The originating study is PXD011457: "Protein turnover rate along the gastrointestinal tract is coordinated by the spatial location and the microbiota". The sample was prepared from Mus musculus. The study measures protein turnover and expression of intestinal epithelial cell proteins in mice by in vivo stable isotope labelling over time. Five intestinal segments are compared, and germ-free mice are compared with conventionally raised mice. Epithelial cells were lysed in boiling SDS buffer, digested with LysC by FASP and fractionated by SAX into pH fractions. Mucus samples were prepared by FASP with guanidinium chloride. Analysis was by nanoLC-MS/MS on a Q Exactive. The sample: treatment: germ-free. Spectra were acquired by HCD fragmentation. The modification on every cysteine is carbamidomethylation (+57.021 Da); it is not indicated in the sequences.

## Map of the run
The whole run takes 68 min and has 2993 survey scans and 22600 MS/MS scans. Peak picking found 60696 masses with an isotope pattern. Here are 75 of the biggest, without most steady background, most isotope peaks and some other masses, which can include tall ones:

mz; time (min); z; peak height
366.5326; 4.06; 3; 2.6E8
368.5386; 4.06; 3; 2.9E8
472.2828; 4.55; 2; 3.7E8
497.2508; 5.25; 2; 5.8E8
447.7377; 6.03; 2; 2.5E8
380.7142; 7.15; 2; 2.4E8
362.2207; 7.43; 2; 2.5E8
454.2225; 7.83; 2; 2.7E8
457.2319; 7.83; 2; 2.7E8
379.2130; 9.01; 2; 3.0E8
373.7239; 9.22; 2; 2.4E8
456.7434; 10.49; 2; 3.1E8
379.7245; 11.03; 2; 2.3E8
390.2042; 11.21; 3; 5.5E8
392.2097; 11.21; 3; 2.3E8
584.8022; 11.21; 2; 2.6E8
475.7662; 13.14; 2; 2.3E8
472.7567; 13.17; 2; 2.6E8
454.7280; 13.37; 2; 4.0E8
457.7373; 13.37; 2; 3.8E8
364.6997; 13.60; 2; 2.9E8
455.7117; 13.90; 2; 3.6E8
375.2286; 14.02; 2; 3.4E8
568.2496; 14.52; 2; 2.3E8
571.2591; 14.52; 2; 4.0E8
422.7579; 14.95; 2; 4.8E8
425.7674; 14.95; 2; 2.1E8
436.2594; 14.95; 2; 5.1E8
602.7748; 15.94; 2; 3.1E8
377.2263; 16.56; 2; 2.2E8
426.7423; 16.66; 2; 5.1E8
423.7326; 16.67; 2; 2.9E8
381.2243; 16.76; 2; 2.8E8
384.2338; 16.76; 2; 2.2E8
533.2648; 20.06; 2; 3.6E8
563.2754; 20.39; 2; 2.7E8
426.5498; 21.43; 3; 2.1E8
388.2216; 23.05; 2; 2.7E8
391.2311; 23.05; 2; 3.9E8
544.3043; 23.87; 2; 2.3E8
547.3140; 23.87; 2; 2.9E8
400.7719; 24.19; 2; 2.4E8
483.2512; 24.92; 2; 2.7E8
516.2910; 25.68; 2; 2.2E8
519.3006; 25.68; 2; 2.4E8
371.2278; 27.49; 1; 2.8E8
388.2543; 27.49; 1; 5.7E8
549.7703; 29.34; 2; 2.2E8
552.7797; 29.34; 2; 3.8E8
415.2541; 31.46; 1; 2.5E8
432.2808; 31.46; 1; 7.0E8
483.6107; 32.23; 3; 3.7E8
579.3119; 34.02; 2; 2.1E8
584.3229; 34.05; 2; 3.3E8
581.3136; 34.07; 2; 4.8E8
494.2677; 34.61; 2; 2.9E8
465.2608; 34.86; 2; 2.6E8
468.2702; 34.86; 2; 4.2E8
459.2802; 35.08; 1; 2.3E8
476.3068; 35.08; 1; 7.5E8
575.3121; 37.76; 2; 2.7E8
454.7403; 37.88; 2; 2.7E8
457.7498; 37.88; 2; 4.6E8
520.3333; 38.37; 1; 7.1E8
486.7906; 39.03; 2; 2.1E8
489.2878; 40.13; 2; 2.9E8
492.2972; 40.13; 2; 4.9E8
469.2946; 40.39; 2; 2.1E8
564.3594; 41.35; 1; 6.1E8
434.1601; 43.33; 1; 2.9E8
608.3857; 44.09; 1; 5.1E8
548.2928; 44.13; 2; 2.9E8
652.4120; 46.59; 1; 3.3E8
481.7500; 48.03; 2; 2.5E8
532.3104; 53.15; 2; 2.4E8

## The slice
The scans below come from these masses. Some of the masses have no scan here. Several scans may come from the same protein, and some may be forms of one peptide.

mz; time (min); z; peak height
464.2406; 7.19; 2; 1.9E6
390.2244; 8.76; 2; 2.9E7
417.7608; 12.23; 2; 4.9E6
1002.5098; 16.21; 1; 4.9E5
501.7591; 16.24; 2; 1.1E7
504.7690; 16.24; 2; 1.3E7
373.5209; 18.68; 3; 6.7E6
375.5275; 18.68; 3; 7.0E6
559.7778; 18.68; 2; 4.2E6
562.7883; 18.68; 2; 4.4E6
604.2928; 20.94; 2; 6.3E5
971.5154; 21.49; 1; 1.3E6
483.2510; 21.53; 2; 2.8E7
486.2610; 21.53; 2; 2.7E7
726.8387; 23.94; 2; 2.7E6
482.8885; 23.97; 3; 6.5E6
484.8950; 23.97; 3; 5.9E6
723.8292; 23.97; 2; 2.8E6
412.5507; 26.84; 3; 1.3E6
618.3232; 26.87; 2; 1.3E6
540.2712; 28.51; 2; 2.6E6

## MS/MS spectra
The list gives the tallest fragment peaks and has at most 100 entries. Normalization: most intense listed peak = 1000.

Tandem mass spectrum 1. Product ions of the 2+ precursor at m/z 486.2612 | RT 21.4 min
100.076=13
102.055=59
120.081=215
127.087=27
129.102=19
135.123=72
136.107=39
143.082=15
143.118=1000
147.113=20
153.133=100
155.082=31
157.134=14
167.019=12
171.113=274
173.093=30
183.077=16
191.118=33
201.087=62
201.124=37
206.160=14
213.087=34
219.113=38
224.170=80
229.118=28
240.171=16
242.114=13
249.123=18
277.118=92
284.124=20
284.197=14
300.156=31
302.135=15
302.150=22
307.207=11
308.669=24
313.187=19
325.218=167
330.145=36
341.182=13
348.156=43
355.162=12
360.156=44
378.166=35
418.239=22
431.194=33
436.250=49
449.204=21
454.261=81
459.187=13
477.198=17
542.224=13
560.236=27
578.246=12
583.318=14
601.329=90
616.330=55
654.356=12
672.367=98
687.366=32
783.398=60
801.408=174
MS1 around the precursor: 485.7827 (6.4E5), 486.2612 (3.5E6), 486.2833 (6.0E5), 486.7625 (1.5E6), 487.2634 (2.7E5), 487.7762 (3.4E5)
Matches:
1) AVEAFETAK[Label:13C(6)]: secure
Source protein: Sorbitol dehydrogenase (Sord, Q64442)
Fragment ions: 102.055 = E immonium | 120.081 = F immonium | 135.123 = y1-H2O | 136.107 = y1-NH3 | 143.118 = a2 | 153.133 = y1 | 155.082 = internal TA-H2O | 171.113 = b2 | 173.093 = internal TA | 183.077 = internal EA-H2O | 191.118 = internal AF-CO | 201.087 = internal EA | 201.124 = internal VE-CO | 206.160 = y2-H2O | 219.113 = internal AF | 224.170 = y2 | 229.118 = internal VE | 249.123 = internal FE-CO | 277.118 = internal FE | 284.124 = internal ETA-H2O | 300.156 = b3 | 302.135 = internal ETA | 307.207 = y3-H2O | 325.218 = y3 | 330.145 = internal EAF-H2O | 348.156 = internal EAF | 360.156 = internal FET-H2O | 378.166 = internal FET | 436.250 = y4-H2O | 449.204 = internal AFET | 454.261 = y4 | 477.198 = internal EAFE | 583.318 = y5-H2O | 601.329 = y5 | 654.356 = y6-H2O | 672.367 = y6 | 783.398 = y7-H2O | 801.408 = y7

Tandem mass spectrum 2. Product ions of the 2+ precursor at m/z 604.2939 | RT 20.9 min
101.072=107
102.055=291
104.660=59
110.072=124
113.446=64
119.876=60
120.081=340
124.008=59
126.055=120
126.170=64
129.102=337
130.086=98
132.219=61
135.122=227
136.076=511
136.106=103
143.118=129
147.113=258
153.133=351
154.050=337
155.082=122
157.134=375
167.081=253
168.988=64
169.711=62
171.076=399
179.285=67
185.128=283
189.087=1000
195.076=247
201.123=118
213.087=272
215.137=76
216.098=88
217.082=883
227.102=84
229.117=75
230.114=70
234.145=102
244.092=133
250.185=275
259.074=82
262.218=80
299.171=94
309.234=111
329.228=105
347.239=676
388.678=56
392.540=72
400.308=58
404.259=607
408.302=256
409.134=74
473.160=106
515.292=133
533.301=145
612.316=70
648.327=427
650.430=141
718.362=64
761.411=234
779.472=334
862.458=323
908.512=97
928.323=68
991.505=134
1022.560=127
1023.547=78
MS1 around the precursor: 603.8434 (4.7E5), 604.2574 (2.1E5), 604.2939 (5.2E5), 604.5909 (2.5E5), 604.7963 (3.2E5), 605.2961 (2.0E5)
Matches:
1) SEETLDEGPPK[Label:13C(6)]: secure
Source protein: Peptidyl-prolyl cis-trans isomerase FKBP3 (Fkbp3, Q62446)
Fragment ions: 102.055 = E immonium | 135.122 = y1-H2O | 136.106 = y1-NH3 | 153.133 = y1 | 189.087 = a2 | 217.082 = b2 | 250.185 = y2 | 329.228 = y3-H2O | 347.239 = y3 | 404.259 = y4 | 515.292 = y5-H2O | 533.301 = y5 | 648.327 = y6 | 761.411 = y7 | 862.458 = y8 | 991.505 = y9

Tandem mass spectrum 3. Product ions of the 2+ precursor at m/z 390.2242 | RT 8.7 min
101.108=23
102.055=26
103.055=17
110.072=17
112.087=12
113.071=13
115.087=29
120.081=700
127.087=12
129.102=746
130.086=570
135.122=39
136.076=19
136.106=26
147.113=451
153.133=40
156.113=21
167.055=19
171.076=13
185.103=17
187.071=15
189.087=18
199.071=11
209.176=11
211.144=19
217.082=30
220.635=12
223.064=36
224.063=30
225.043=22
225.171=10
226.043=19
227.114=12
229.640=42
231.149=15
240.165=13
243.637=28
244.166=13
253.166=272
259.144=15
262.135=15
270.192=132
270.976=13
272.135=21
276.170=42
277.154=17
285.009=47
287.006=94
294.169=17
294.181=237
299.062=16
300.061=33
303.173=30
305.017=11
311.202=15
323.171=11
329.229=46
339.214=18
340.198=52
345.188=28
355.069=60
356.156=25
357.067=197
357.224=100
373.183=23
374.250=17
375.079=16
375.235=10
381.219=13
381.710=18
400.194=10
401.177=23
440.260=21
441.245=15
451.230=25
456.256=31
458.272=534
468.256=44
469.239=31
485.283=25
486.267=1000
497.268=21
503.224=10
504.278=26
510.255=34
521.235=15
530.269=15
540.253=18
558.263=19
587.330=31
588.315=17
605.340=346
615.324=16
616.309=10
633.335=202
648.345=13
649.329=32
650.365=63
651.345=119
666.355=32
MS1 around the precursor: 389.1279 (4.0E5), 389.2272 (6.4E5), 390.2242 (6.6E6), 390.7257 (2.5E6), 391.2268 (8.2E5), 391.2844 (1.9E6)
Matches: none found

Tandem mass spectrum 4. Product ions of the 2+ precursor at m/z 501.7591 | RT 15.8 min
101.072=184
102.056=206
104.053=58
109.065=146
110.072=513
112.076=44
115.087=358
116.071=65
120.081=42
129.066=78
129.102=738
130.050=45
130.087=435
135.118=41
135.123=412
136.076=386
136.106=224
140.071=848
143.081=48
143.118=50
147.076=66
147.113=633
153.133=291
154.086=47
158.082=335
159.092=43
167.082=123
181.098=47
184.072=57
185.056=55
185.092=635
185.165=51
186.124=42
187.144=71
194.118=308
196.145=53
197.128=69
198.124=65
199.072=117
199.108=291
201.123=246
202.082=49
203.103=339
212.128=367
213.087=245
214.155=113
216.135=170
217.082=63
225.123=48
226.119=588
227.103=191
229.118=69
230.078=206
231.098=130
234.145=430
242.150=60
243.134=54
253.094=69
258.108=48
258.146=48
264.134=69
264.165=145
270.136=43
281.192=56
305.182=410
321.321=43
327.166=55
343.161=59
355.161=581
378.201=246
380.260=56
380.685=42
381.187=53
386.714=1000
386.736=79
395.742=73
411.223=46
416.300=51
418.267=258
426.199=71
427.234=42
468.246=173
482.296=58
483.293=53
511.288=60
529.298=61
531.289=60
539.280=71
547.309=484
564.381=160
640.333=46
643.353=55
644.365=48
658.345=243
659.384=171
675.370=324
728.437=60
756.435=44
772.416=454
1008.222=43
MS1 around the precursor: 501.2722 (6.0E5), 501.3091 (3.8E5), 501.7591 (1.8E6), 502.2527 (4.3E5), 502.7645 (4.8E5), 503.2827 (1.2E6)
Matches:
1) ETPQEIASK: secure
Source protein: Sorbitol dehydrogenase (Sord, Q64442)
Fragment ions: 101.072 = Q immonium | 102.056 = a1 | 129.102 = y1-H2O | 130.087 = y1-NH3 | 147.113 = y1 | 201.123 = y4-NH3(2+) | 203.103 = a2 | 213.087 = b2-H2O | 216.135 = y2-H2O | 231.098 = b2 | 234.145 = y2 | 305.182 = y3 | 327.166 = internal TPQ | 355.161 = internal PQE | 378.201 = y7-NH3(2+) | 386.714 = y7(2+) | 418.267 = y4 | 468.246 = internal PQEI | 529.298 = y5-H2O | 539.280 = internal PQEIA | 547.309 = y5 | 658.345 = y6-NH3 | 675.370 = y6 | 772.416 = y7

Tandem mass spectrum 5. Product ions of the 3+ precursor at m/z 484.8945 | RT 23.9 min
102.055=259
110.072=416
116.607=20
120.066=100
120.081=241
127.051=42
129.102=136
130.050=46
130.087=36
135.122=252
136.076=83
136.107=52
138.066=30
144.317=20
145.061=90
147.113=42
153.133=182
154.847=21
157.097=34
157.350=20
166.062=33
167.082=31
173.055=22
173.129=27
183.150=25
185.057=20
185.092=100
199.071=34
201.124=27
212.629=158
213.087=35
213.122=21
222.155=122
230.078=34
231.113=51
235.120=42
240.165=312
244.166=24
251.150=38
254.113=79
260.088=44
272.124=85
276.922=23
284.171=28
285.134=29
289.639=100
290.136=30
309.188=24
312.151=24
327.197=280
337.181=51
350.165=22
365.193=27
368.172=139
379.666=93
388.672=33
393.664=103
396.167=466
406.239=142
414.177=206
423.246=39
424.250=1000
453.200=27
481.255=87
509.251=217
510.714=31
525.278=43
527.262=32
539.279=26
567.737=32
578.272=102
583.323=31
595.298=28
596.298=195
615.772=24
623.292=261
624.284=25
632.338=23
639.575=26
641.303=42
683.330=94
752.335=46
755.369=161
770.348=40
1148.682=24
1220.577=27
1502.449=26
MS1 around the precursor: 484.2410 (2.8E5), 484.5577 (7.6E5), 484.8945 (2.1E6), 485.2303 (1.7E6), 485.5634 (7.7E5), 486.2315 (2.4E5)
Matches:
1) EFHLNESGDPSSK[Label:13C(6)]: secure
Source protein: Protein SET (Set, Q9EQU5)
Fragment ions: 102.055 = a1 | 110.072 = H immonium | 120.081 = F immonium | 127.051 = internal SG-H2O | 135.122 = y1-H2O | 136.107 = y1-NH3 | 145.061 = internal SG | 153.133 = y1 | 157.097 = internal PS-CO | 167.082 = internal PS-H2O | 173.055 = internal GD | 185.092 = internal PS | 212.629 = y4(2+) | 213.087 = internal DP | 222.155 = y2-H2O | 240.165 = y2 | 251.150 = internal HL | 254.113 = internal PSS-H2O | 260.088 = internal SGD | 272.124 = internal PSS | 285.134 = internal FH | 309.188 = y3-H2O | 312.151 = b5-H2O(2+) | 327.197 = y3 | 365.193 = internal HLN | 396.167 = b3-H2O | 406.239 = y4-H2O | 414.177 = b3 | 424.250 = y4 | 509.251 = b4-H2O | 527.262 = b4 | 539.279 = y5 | 596.298 = y6 | 623.292 = b5-H2O | 624.284 = b5-NH3 | 641.303 = b5 | 683.330 = y7 | 752.335 = b6-H2O | 770.348 = b6

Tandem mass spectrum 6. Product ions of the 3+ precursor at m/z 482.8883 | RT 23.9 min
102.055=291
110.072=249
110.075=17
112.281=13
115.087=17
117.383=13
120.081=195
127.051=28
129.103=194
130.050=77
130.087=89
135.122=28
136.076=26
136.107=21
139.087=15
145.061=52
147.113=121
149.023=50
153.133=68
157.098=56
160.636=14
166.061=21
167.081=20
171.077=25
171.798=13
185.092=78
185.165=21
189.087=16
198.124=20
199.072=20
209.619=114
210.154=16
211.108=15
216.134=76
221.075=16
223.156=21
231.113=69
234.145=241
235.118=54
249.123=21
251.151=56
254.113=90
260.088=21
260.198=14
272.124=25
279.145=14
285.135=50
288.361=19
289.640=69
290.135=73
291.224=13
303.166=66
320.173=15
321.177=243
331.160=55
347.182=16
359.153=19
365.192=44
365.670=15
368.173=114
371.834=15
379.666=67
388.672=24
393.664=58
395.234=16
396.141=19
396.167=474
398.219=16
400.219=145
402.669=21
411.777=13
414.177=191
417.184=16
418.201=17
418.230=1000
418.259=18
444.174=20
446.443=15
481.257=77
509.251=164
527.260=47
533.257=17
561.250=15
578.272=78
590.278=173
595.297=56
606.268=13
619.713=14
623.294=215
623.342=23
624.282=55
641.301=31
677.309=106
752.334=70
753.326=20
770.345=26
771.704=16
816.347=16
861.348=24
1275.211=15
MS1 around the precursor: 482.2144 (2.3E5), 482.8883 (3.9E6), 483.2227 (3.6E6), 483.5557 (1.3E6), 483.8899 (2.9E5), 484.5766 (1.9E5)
Compared with scan 5, the neutral mass is about 6.02 Da lighter. Shared peaks include scan 5's b3, b4, b5 and b6. Moved by the same mass, divided by the ion's charge: scan 5's y1 to 147.113, y2 to 234.145, y3 to 321.177, y4 to 418.230, y4(2+) to 209.619.
Matches:
1) EFHLNESGDPSSK: secure
Source protein: Protein SET (Set, Q9EQU5)
Fragment ions: 102.055 = a1 | 110.072 = H immonium | 120.081 = F immonium | 127.051 = internal SG-H2O | 129.103 = y1-H2O | 130.087 = y1-NH3 | 145.061 = internal SG | 147.113 = y1 | 157.098 = internal PS-CO | 167.081 = internal PS-H2O | 185.092 = internal PS | 209.619 = y4(2+) | 216.134 = y2-H2O | 223.156 = internal HL-CO | 234.145 = y2 | 249.123 = a2 | 251.151 = internal HL | 254.113 = internal PSS-H2O | 260.088 = internal SGD | 272.124 = internal PSS | 285.135 = internal FH | 303.166 = y3-H2O | 321.177 = y3 | 365.192 = internal HLN | 396.167 = b3-H2O | 398.219 = internal FHL | 400.219 = y4-H2O | 414.177 = b3 | 418.230 = y4 | 509.251 = b4-H2O | 527.260 = b4 | 533.257 = y5 | 590.278 = y6 | 623.294 = b5-H2O | 624.282 = b5-NH3 | 641.301 = b5 | 677.309 = y7 | 752.334 = b6-H2O | 753.326 = b6-NH3 | 770.345 = b6

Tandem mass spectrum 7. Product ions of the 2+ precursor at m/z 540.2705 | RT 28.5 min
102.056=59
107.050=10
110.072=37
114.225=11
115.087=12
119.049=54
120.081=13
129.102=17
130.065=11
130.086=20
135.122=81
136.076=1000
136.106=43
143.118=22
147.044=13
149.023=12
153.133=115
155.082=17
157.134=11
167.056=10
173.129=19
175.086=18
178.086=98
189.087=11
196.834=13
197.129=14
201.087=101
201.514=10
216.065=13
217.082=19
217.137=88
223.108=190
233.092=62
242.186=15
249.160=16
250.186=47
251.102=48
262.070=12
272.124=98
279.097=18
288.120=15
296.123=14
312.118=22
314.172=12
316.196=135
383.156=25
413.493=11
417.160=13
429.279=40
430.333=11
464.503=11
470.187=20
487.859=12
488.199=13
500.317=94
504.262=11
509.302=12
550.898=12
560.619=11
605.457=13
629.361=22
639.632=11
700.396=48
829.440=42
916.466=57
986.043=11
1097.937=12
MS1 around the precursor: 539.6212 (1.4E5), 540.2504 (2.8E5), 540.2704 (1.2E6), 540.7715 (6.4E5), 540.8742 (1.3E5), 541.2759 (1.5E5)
Matches:
1) YSEAEALYK[Label:13C(6)]: secure
Source protein: Kinesin light chain 4 (Klc4, Q9DBS5)
Fragment ions: 102.056 = E immonium | 135.122 = y1-H2O | 136.076 = Y immonium | 136.106 = y1-NH3 | 153.133 = y1 | 189.087 = internal SE-CO | 201.087 = internal EA | 217.082 = internal SE | 223.108 = a2 | 233.092 = b2-H2O | 251.102 = b2 | 272.124 = internal AEA | 288.120 = internal SEA | 314.172 = internal EAL | 316.196 = y2 | 417.160 = internal SEAE | 429.279 = y3 | 500.317 = y4 | 629.361 = y5 | 700.396 = y6 | 829.440 = y7 | 916.466 = y8

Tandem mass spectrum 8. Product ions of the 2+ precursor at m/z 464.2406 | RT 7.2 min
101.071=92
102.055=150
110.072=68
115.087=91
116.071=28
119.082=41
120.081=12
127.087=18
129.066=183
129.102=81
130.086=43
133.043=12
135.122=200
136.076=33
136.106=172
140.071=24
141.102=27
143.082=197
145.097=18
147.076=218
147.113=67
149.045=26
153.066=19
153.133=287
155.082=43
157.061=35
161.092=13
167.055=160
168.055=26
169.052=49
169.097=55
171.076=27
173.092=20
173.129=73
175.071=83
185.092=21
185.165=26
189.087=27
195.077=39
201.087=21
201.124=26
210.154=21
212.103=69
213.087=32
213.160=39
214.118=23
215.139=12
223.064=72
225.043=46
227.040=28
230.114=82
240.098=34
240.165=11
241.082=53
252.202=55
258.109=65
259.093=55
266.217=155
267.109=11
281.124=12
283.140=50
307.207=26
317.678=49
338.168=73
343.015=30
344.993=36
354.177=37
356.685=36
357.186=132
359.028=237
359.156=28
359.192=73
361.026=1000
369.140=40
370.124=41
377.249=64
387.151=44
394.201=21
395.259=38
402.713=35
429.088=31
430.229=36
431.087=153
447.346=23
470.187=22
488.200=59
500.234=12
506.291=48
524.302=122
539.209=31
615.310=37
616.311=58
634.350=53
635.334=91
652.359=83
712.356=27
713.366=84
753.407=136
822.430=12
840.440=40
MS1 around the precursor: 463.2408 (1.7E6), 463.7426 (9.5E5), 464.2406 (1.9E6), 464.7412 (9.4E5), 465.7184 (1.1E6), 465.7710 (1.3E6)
Matches:
1) SSTQEEIK[Label:13C(6)]: secure
Source protein: Cofilin-2 (Cfl2, P45591)
Fragment ions: 101.071 = Q immonium | 102.055 = E immonium | 135.122 = y1-H2O | 136.106 = y1-NH3 | 147.076 = a2 | 153.133 = y1 | 157.061 = b2-H2O | 175.071 = b2 | 258.109 = b3-H2O | 266.217 = y2 | 317.678 = y5-H2O(2+) | 359.156 = internal TQE | 377.249 = y3-H2O | 387.151 = b4-NH3 | 395.259 = y3 | 488.200 = internal TQEE | 500.234 = internal QEEI | 506.291 = y4-H2O | 524.302 = y4 | 634.350 = y5-H2O | 635.334 = y5-NH3 | 652.359 = y5 | 753.407 = y6 | 822.430 = y7-H2O | 840.440 = y7

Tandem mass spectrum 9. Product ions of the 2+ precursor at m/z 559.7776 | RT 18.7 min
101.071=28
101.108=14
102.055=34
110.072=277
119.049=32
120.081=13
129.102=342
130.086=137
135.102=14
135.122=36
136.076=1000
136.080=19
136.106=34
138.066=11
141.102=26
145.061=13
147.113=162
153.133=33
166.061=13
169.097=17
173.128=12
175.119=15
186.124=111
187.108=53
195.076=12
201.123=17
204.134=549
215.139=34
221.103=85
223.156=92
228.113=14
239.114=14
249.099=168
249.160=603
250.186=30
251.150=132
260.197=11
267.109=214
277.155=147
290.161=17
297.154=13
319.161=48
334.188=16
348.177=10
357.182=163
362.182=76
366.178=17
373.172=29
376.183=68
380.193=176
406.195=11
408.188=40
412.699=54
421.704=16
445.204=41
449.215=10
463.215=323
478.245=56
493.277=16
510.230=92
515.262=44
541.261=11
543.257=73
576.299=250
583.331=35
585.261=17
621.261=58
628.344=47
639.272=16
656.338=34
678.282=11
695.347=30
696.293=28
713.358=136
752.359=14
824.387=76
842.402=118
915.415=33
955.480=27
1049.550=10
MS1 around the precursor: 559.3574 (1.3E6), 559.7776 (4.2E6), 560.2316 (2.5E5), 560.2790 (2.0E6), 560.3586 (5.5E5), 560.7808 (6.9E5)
Matches:
1) YLEHLSGDGK: secure
Source protein: ATP-dependent 6-phosphofructokinase, platelet type (Pfkp, Q9WUA3)
Fragment ions: 101.108 = K immonium | 102.055 = E immonium | 110.072 = H immonium | 129.102 = y1-H2O | 130.086 = y1-NH3 | 136.076 = Y immonium | 145.061 = internal SG | 147.113 = y1 | 173.128 = internal LS-CO | 186.124 = y2-H2O | 187.108 = y2-NH3 | 201.123 = internal LS | 204.134 = y2 | 223.156 = internal HL-CO | 239.114 = internal EH-CO | 249.099 = internal EH-H2O | 249.160 = a2 | 251.150 = internal HL | 267.109 = internal EH | 277.155 = b2 | 319.161 = y3 | 348.177 = y7-H2O(2+) | 357.182 = y7(2+) | 362.182 = internal LEH-H2O | 373.172 = internal LSGD | 376.183 = y4 | 380.193 = internal LEH | 406.195 = b3 | 412.699 = y8-H2O(2+) | 421.704 = y8(2+) | 445.204 = y5-H2O | 463.215 = y5 | 478.245 = y9(2+) | 493.277 = internal LEHL | 515.262 = a4 | 543.257 = b4 | 576.299 = y6 | 628.344 = a5 | 656.338 = b5 | 695.347 = y7-H2O | 713.358 = y7 | 824.387 = y8-H2O | 842.402 = y8 | 915.415 = b8 | 955.480 = y9

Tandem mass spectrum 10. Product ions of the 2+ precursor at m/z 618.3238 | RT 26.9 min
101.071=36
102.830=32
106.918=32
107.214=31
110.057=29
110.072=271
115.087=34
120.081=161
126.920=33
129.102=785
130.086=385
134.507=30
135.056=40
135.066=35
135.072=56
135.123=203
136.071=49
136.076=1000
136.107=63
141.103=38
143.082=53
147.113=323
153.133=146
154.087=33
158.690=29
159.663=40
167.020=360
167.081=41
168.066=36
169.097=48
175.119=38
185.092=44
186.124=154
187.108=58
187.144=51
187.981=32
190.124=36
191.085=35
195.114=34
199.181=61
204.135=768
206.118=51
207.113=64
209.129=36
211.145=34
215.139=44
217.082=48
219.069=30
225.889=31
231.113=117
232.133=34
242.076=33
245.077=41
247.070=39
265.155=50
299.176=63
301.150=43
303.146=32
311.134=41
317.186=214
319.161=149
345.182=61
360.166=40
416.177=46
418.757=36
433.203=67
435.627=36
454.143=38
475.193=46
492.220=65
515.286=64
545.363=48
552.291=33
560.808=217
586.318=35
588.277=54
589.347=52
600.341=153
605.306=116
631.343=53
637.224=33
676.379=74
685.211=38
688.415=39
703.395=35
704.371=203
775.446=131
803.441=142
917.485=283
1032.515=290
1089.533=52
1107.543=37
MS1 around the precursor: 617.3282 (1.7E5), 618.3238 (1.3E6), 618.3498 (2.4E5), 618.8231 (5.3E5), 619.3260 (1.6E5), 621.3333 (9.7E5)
Matches:
1) DGYRLVVNDGK: secure
Source protein: Adenosine 5'-monophosphoramidase HINT2 (Hint2, Q9D0S9)
Fragment ions: 129.102 = y1-H2O | 130.086 = y1-NH3 | 136.076 = Y immonium | 147.113 = y1 | 186.124 = y2-H2O | 187.108 = y2-NH3 | 204.135 = y2 | 301.150 = y3-H2O | 319.161 = y3 | 416.177 = y4-NH3 | 433.203 = y4 | 475.193 = b4-NH3 | 492.220 = b4 | 552.291 = y10-NH3(2+) | 560.808 = y10(2+) | 588.277 = b5-NH3 | 605.306 = b5 | 631.343 = y6 | 676.379 = a6 | 704.371 = b6 | 775.446 = a7 | 803.441 = b7 | 917.485 = b8 | 1032.515 = b9 | 1089.533 = b10

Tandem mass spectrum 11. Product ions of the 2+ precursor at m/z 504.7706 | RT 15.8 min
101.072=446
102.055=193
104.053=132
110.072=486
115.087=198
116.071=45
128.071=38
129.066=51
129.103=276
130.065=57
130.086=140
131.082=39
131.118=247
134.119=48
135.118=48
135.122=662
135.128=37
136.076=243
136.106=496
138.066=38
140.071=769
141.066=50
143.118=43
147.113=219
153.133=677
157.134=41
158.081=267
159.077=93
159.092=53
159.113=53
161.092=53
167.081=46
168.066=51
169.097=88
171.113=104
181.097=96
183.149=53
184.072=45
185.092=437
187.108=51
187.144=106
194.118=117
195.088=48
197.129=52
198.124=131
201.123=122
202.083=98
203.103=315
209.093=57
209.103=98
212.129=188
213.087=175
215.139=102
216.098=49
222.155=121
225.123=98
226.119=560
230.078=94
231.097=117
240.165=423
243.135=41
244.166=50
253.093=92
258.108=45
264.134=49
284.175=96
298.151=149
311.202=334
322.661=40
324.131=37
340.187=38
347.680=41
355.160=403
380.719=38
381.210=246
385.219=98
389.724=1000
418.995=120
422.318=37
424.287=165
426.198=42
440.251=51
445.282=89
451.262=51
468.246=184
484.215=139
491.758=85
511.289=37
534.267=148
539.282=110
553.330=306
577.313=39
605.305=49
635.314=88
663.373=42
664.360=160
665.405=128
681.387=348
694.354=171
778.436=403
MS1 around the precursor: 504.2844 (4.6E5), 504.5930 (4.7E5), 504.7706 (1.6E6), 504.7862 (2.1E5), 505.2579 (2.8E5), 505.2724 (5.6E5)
Relative to scan 4, this peptide measures about 6.02 Da heavier. The peaks in common include scan 4's b2. Shifted by that mass: scan 4's y1 to 153.133, y2 to 240.165, y3 to 311.202, y4 to 424.287, y5 to 553.330.
Matches:
1) ETPQEIASK[Label:13C(6)]: secure
Source protein: Sorbitol dehydrogenase (Sord, Q64442)
Fragment ions: 101.072 = Q immonium | 102.055 = a1 | 135.122 = y1-H2O | 136.106 = y1-NH3 | 153.133 = y1 | 203.103 = a2 | 213.087 = b2-H2O | 222.155 = y2-H2O | 231.097 = b2 | 240.165 = y2 | 311.202 = y3 | 355.160 = internal PQE | 380.719 = y7-H2O(2+) | 381.210 = y7-NH3(2+) | 389.724 = y7(2+) | 424.287 = y4 | 440.251 = y8(2+) | 468.246 = internal PQEI | 539.282 = internal PQEIA | 553.330 = y5 | 663.373 = y6-H2O | 664.360 = y6-NH3 | 681.387 = y6 | 778.436 = y7

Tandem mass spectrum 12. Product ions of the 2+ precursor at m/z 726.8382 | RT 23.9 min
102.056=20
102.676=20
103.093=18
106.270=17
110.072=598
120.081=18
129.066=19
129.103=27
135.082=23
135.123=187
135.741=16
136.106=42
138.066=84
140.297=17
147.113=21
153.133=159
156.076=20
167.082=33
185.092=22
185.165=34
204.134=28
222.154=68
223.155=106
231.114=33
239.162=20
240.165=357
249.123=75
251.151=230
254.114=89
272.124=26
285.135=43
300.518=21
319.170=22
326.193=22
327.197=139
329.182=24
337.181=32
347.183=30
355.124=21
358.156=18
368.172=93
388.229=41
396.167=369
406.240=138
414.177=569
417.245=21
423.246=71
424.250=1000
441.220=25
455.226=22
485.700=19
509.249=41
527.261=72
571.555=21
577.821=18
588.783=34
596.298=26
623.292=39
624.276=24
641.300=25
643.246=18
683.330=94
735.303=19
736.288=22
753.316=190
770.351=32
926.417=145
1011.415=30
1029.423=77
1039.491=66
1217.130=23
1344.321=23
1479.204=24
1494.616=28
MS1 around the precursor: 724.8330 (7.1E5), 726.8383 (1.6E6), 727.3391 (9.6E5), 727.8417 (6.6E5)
The same neutral mass as scan 5, in a different charge state and at about the same time. Shared peaks include scan 5's b5, b6, y1, y2, y3, y4, y6 and y7.
Matches:
1) EFHLNESGDPSSK[Label:13C(6)]: secure
Source protein: Protein SET (Set, Q9EQU5)
Fragment ions: 102.056 = a1 | 110.072 = H immonium | 120.081 = F immonium | 135.123 = y1-H2O | 136.106 = y1-NH3 | 153.133 = y1 | 167.082 = internal PS-H2O | 185.092 = internal PS | 222.154 = y2-H2O | 223.155 = internal HL-CO | 240.165 = y2 | 249.123 = a2 | 251.151 = internal HL | 254.114 = internal PSS-H2O | 272.124 = internal PSS | 285.135 = internal FH | 327.197 = y3 | 396.167 = b3-H2O | 406.240 = y4-H2O | 414.177 = b3 | 424.250 = y4 | 509.249 = b4-H2O | 527.261 = b4 | 588.783 = y11(2+) | 596.298 = y6 | 623.292 = b5-H2O | 624.276 = b5-NH3 | 641.300 = b5 | 683.330 = y7 | 753.316 = b6-NH3 | 770.351 = b6 | 926.417 = y9 | 1011.415 = b9-H2O | 1029.423 = b9 | 1039.491 = y10

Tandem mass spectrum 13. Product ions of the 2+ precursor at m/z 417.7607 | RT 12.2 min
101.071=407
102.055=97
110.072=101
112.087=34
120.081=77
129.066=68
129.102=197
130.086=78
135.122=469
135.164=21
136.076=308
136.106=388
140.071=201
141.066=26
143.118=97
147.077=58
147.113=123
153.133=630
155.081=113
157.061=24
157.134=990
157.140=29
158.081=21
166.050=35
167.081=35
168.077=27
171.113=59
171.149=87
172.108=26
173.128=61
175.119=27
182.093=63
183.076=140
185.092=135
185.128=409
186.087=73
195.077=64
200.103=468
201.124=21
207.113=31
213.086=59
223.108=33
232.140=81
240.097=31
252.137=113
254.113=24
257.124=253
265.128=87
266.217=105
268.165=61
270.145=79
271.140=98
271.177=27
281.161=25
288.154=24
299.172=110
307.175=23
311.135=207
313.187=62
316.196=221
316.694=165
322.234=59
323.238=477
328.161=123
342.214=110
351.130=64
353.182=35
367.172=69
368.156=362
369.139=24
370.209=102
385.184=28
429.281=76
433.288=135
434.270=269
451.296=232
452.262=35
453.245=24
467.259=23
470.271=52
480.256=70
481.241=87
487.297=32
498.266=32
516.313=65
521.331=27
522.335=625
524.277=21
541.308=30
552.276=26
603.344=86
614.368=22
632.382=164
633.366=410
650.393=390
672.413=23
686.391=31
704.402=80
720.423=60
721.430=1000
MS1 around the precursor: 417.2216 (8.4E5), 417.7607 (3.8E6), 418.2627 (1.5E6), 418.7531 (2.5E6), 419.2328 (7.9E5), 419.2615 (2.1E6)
Matches:
1) IAQAQGLK[Label:13C(6)]: secure
Source protein: Adenosine 5'-monophosphoramidase HINT2 (Hint2, Q9D0S9)
Fragment ions: 101.071 = Q immonium | 135.122 = y1-H2O | 136.106 = y1-NH3 | 143.118 = internal GL-CO | 153.133 = y1 | 157.134 = a2 | 171.113 = internal GL | 172.108 = internal AQ-CO | 185.128 = b2 | 186.087 = internal QG | 200.103 = internal AQ | 257.124 = internal AQG | 266.217 = y2 | 271.140 = internal AQA | 299.172 = internal QGL | 313.187 = b3 | 323.238 = y3 | 328.161 = internal QAQ | 370.209 = internal AQGL | 385.184 = internal QAQG | 433.288 = y4-H2O | 434.270 = y4-NH3 | 451.296 = y4 | 522.335 = y5 | 552.276 = b6-NH3 | 633.366 = y6-NH3 | 650.393 = y6 | 704.402 = y7-NH3 | 721.430 = y7

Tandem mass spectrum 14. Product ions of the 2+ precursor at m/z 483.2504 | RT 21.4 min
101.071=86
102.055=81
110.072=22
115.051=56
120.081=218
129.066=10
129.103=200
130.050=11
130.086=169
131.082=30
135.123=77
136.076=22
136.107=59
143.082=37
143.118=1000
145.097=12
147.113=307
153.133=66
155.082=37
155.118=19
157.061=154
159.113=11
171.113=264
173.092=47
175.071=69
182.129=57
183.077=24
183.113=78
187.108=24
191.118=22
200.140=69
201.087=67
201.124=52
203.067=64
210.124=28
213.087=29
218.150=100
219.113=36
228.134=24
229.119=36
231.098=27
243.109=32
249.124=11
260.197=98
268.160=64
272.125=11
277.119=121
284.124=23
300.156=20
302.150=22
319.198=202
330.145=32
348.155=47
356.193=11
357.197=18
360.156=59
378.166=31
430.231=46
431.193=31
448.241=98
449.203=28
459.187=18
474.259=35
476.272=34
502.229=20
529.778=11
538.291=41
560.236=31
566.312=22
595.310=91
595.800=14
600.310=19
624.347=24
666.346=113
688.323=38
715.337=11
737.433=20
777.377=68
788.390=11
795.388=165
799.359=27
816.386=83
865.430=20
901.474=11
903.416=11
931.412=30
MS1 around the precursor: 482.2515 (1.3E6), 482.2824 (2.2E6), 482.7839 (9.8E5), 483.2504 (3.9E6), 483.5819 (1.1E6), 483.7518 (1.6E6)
Relative to scan 1, the neutral mass is about 6.02 Da lighter. Recurring here: scan 1's b2 and b3. Shifted by that mass: scan 1's y1 to 147.113, y2 to 218.150, y3 to 319.198, y4 to 448.241, y5 to 595.310.
Matches:
1) AVEAFETAK: secure
Source protein: Sorbitol dehydrogenase (Sord, Q64442)
Fragment ions: 102.055 = E immonium | 120.081 = F immonium | 129.103 = y1-H2O | 130.086 = y1-NH3 | 143.118 = a2 | 145.097 = internal TA-CO | 147.113 = y1 | 155.082 = internal TA-H2O | 171.113 = b2 | 173.092 = internal TA | 183.077 = internal EA-H2O | 191.118 = internal AF-CO | 200.140 = y2-H2O | 201.087 = internal EA | 201.124 = y2-NH3 | 213.087 = internal ET-H2O | 218.150 = y2 | 219.113 = internal AF | 229.119 = internal VE | 231.098 = internal ET | 249.124 = internal FE-CO | 277.119 = internal FE | 300.156 = b3 | 319.198 = y3 | 330.145 = internal EAF-H2O | 348.155 = internal EAF | 360.156 = internal FET-H2O | 378.166 = internal FET | 430.231 = y4-H2O | 448.241 = y4 | 449.203 = internal AFET | 595.310 = y5 | 666.346 = y6 | 777.377 = y7-H2O | 795.388 = y7

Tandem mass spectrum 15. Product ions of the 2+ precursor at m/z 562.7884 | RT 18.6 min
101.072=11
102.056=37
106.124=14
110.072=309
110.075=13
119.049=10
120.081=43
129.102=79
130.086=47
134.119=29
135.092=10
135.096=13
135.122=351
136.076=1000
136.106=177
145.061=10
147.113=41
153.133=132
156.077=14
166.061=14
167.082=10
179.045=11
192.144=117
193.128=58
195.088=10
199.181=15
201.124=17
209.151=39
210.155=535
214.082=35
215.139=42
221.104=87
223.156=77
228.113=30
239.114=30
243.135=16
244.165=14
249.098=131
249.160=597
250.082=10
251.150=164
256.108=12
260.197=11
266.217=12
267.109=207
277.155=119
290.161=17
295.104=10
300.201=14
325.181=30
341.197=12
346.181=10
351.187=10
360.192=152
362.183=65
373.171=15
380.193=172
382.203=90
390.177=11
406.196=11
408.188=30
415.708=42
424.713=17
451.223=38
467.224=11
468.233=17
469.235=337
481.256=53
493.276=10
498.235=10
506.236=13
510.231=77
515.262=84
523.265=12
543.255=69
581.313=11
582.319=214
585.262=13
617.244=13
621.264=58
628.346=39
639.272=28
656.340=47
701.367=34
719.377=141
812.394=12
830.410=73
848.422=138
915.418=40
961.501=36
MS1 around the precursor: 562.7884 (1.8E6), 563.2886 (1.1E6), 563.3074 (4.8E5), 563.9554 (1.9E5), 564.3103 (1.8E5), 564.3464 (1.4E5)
Against scan 9, the neutral mass is about 6.02 Da heavier. Shared peaks include that scan's b2, b3, b4, b5 and b8. Moved by the same mass: scan 9's y1 to 153.133, y2 to 210.155, y3 to 325.181, y4 to 382.203, y5 to 469.235.
Matches:
1) YLEHLSGDGK[Label:13C(6)]: secure
Source protein: ATP-dependent 6-phosphofructokinase, platelet type (Pfkp, Q9WUA3)
Fragment ions: 102.056 = E immonium | 110.072 = H immonium | 135.122 = y1-H2O | 136.076 = Y immonium | 136.106 = y1-NH3 | 145.061 = internal SG | 153.133 = y1 | 192.144 = y2-H2O | 193.128 = y2-NH3 | 201.124 = internal LS | 210.155 = y2 | 215.139 = internal LE-CO | 223.156 = internal HL-CO | 239.114 = internal EH-CO | 243.135 = internal LE | 249.098 = internal EH-H2O | 249.160 = a2 | 251.150 = internal HL | 267.109 = internal EH | 277.155 = b2 | 325.181 = y3 | 351.187 = y7-H2O(2+) | 360.192 = y7(2+) | 362.183 = internal LEH-H2O | 373.171 = internal LSGD | 380.193 = internal LEH | 382.203 = y4 | 406.196 = b3 | 415.708 = y8-H2O(2+) | 424.713 = y8(2+) | 451.223 = y5-H2O | 467.224 = internal EHLS | 469.235 = y5 | 481.256 = y9(2+) | 493.276 = internal LEHL | 515.262 = a4 | 543.255 = b4 | 582.319 = y6 | 628.346 = a5 | 656.340 = b5 | 701.367 = y7-H2O | 719.377 = y7 | 830.410 = y8-H2O | 848.422 = y8 | 915.418 = b8 | 961.501 = y9

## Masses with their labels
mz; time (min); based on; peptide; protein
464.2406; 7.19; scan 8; SSTQEEIK[Label:13C(6)]; Cfl2
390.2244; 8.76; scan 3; no label; -
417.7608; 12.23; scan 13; IAQAQGLK[Label:13C(6)]; Hint2
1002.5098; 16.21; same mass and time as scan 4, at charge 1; ETPQEIASK; Sord
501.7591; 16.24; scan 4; ETPQEIASK; Sord
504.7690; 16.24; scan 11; ETPQEIASK[Label:13C(6)]; Sord
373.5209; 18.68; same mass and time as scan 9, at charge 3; YLEHLSGDGK; Pfkp
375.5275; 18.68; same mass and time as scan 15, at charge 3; YLEHLSGDGK[Label:13C(6)]; Pfkp
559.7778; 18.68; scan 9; YLEHLSGDGK; Pfkp
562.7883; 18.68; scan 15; YLEHLSGDGK[Label:13C(6)]; Pfkp
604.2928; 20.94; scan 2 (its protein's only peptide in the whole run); SEETLDEGPPK[Label:13C(6)]; Fkbp3 (rests on one peptide)
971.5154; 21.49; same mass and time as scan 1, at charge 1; AVEAFETAK[Label:13C(6)]; Sord
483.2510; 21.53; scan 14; AVEAFETAK; Sord
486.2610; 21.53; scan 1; AVEAFETAK[Label:13C(6)]; Sord
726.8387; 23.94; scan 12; EFHLNESGDPSSK[Label:13C(6)]; Set
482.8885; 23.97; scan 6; EFHLNESGDPSSK; Set
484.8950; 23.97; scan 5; EFHLNESGDPSSK[Label:13C(6)]; Set
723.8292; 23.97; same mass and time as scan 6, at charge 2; EFHLNESGDPSSK; Set
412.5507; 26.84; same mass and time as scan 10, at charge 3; DGYRLVVNDGK; Hint2
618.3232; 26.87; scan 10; DGYRLVVNDGK; Hint2
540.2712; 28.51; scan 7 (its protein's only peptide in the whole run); YSEAEALYK[Label:13C(6)]; Klc4 (rests on one peptide)

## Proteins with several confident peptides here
- Scans 1, 4, 11 and 14: 2 peptides of Sorbitol dehydrogenase (Sord, Q64442). These scans cover residues 227-235 and 331-339 of its 357 residues.
- Scans 10 and 13: 2 peptides of Adenosine 5'-monophosphoramidase HINT2 (Hint2, Q9D0S9). These scans cover residues 121-139 of its 163 residues.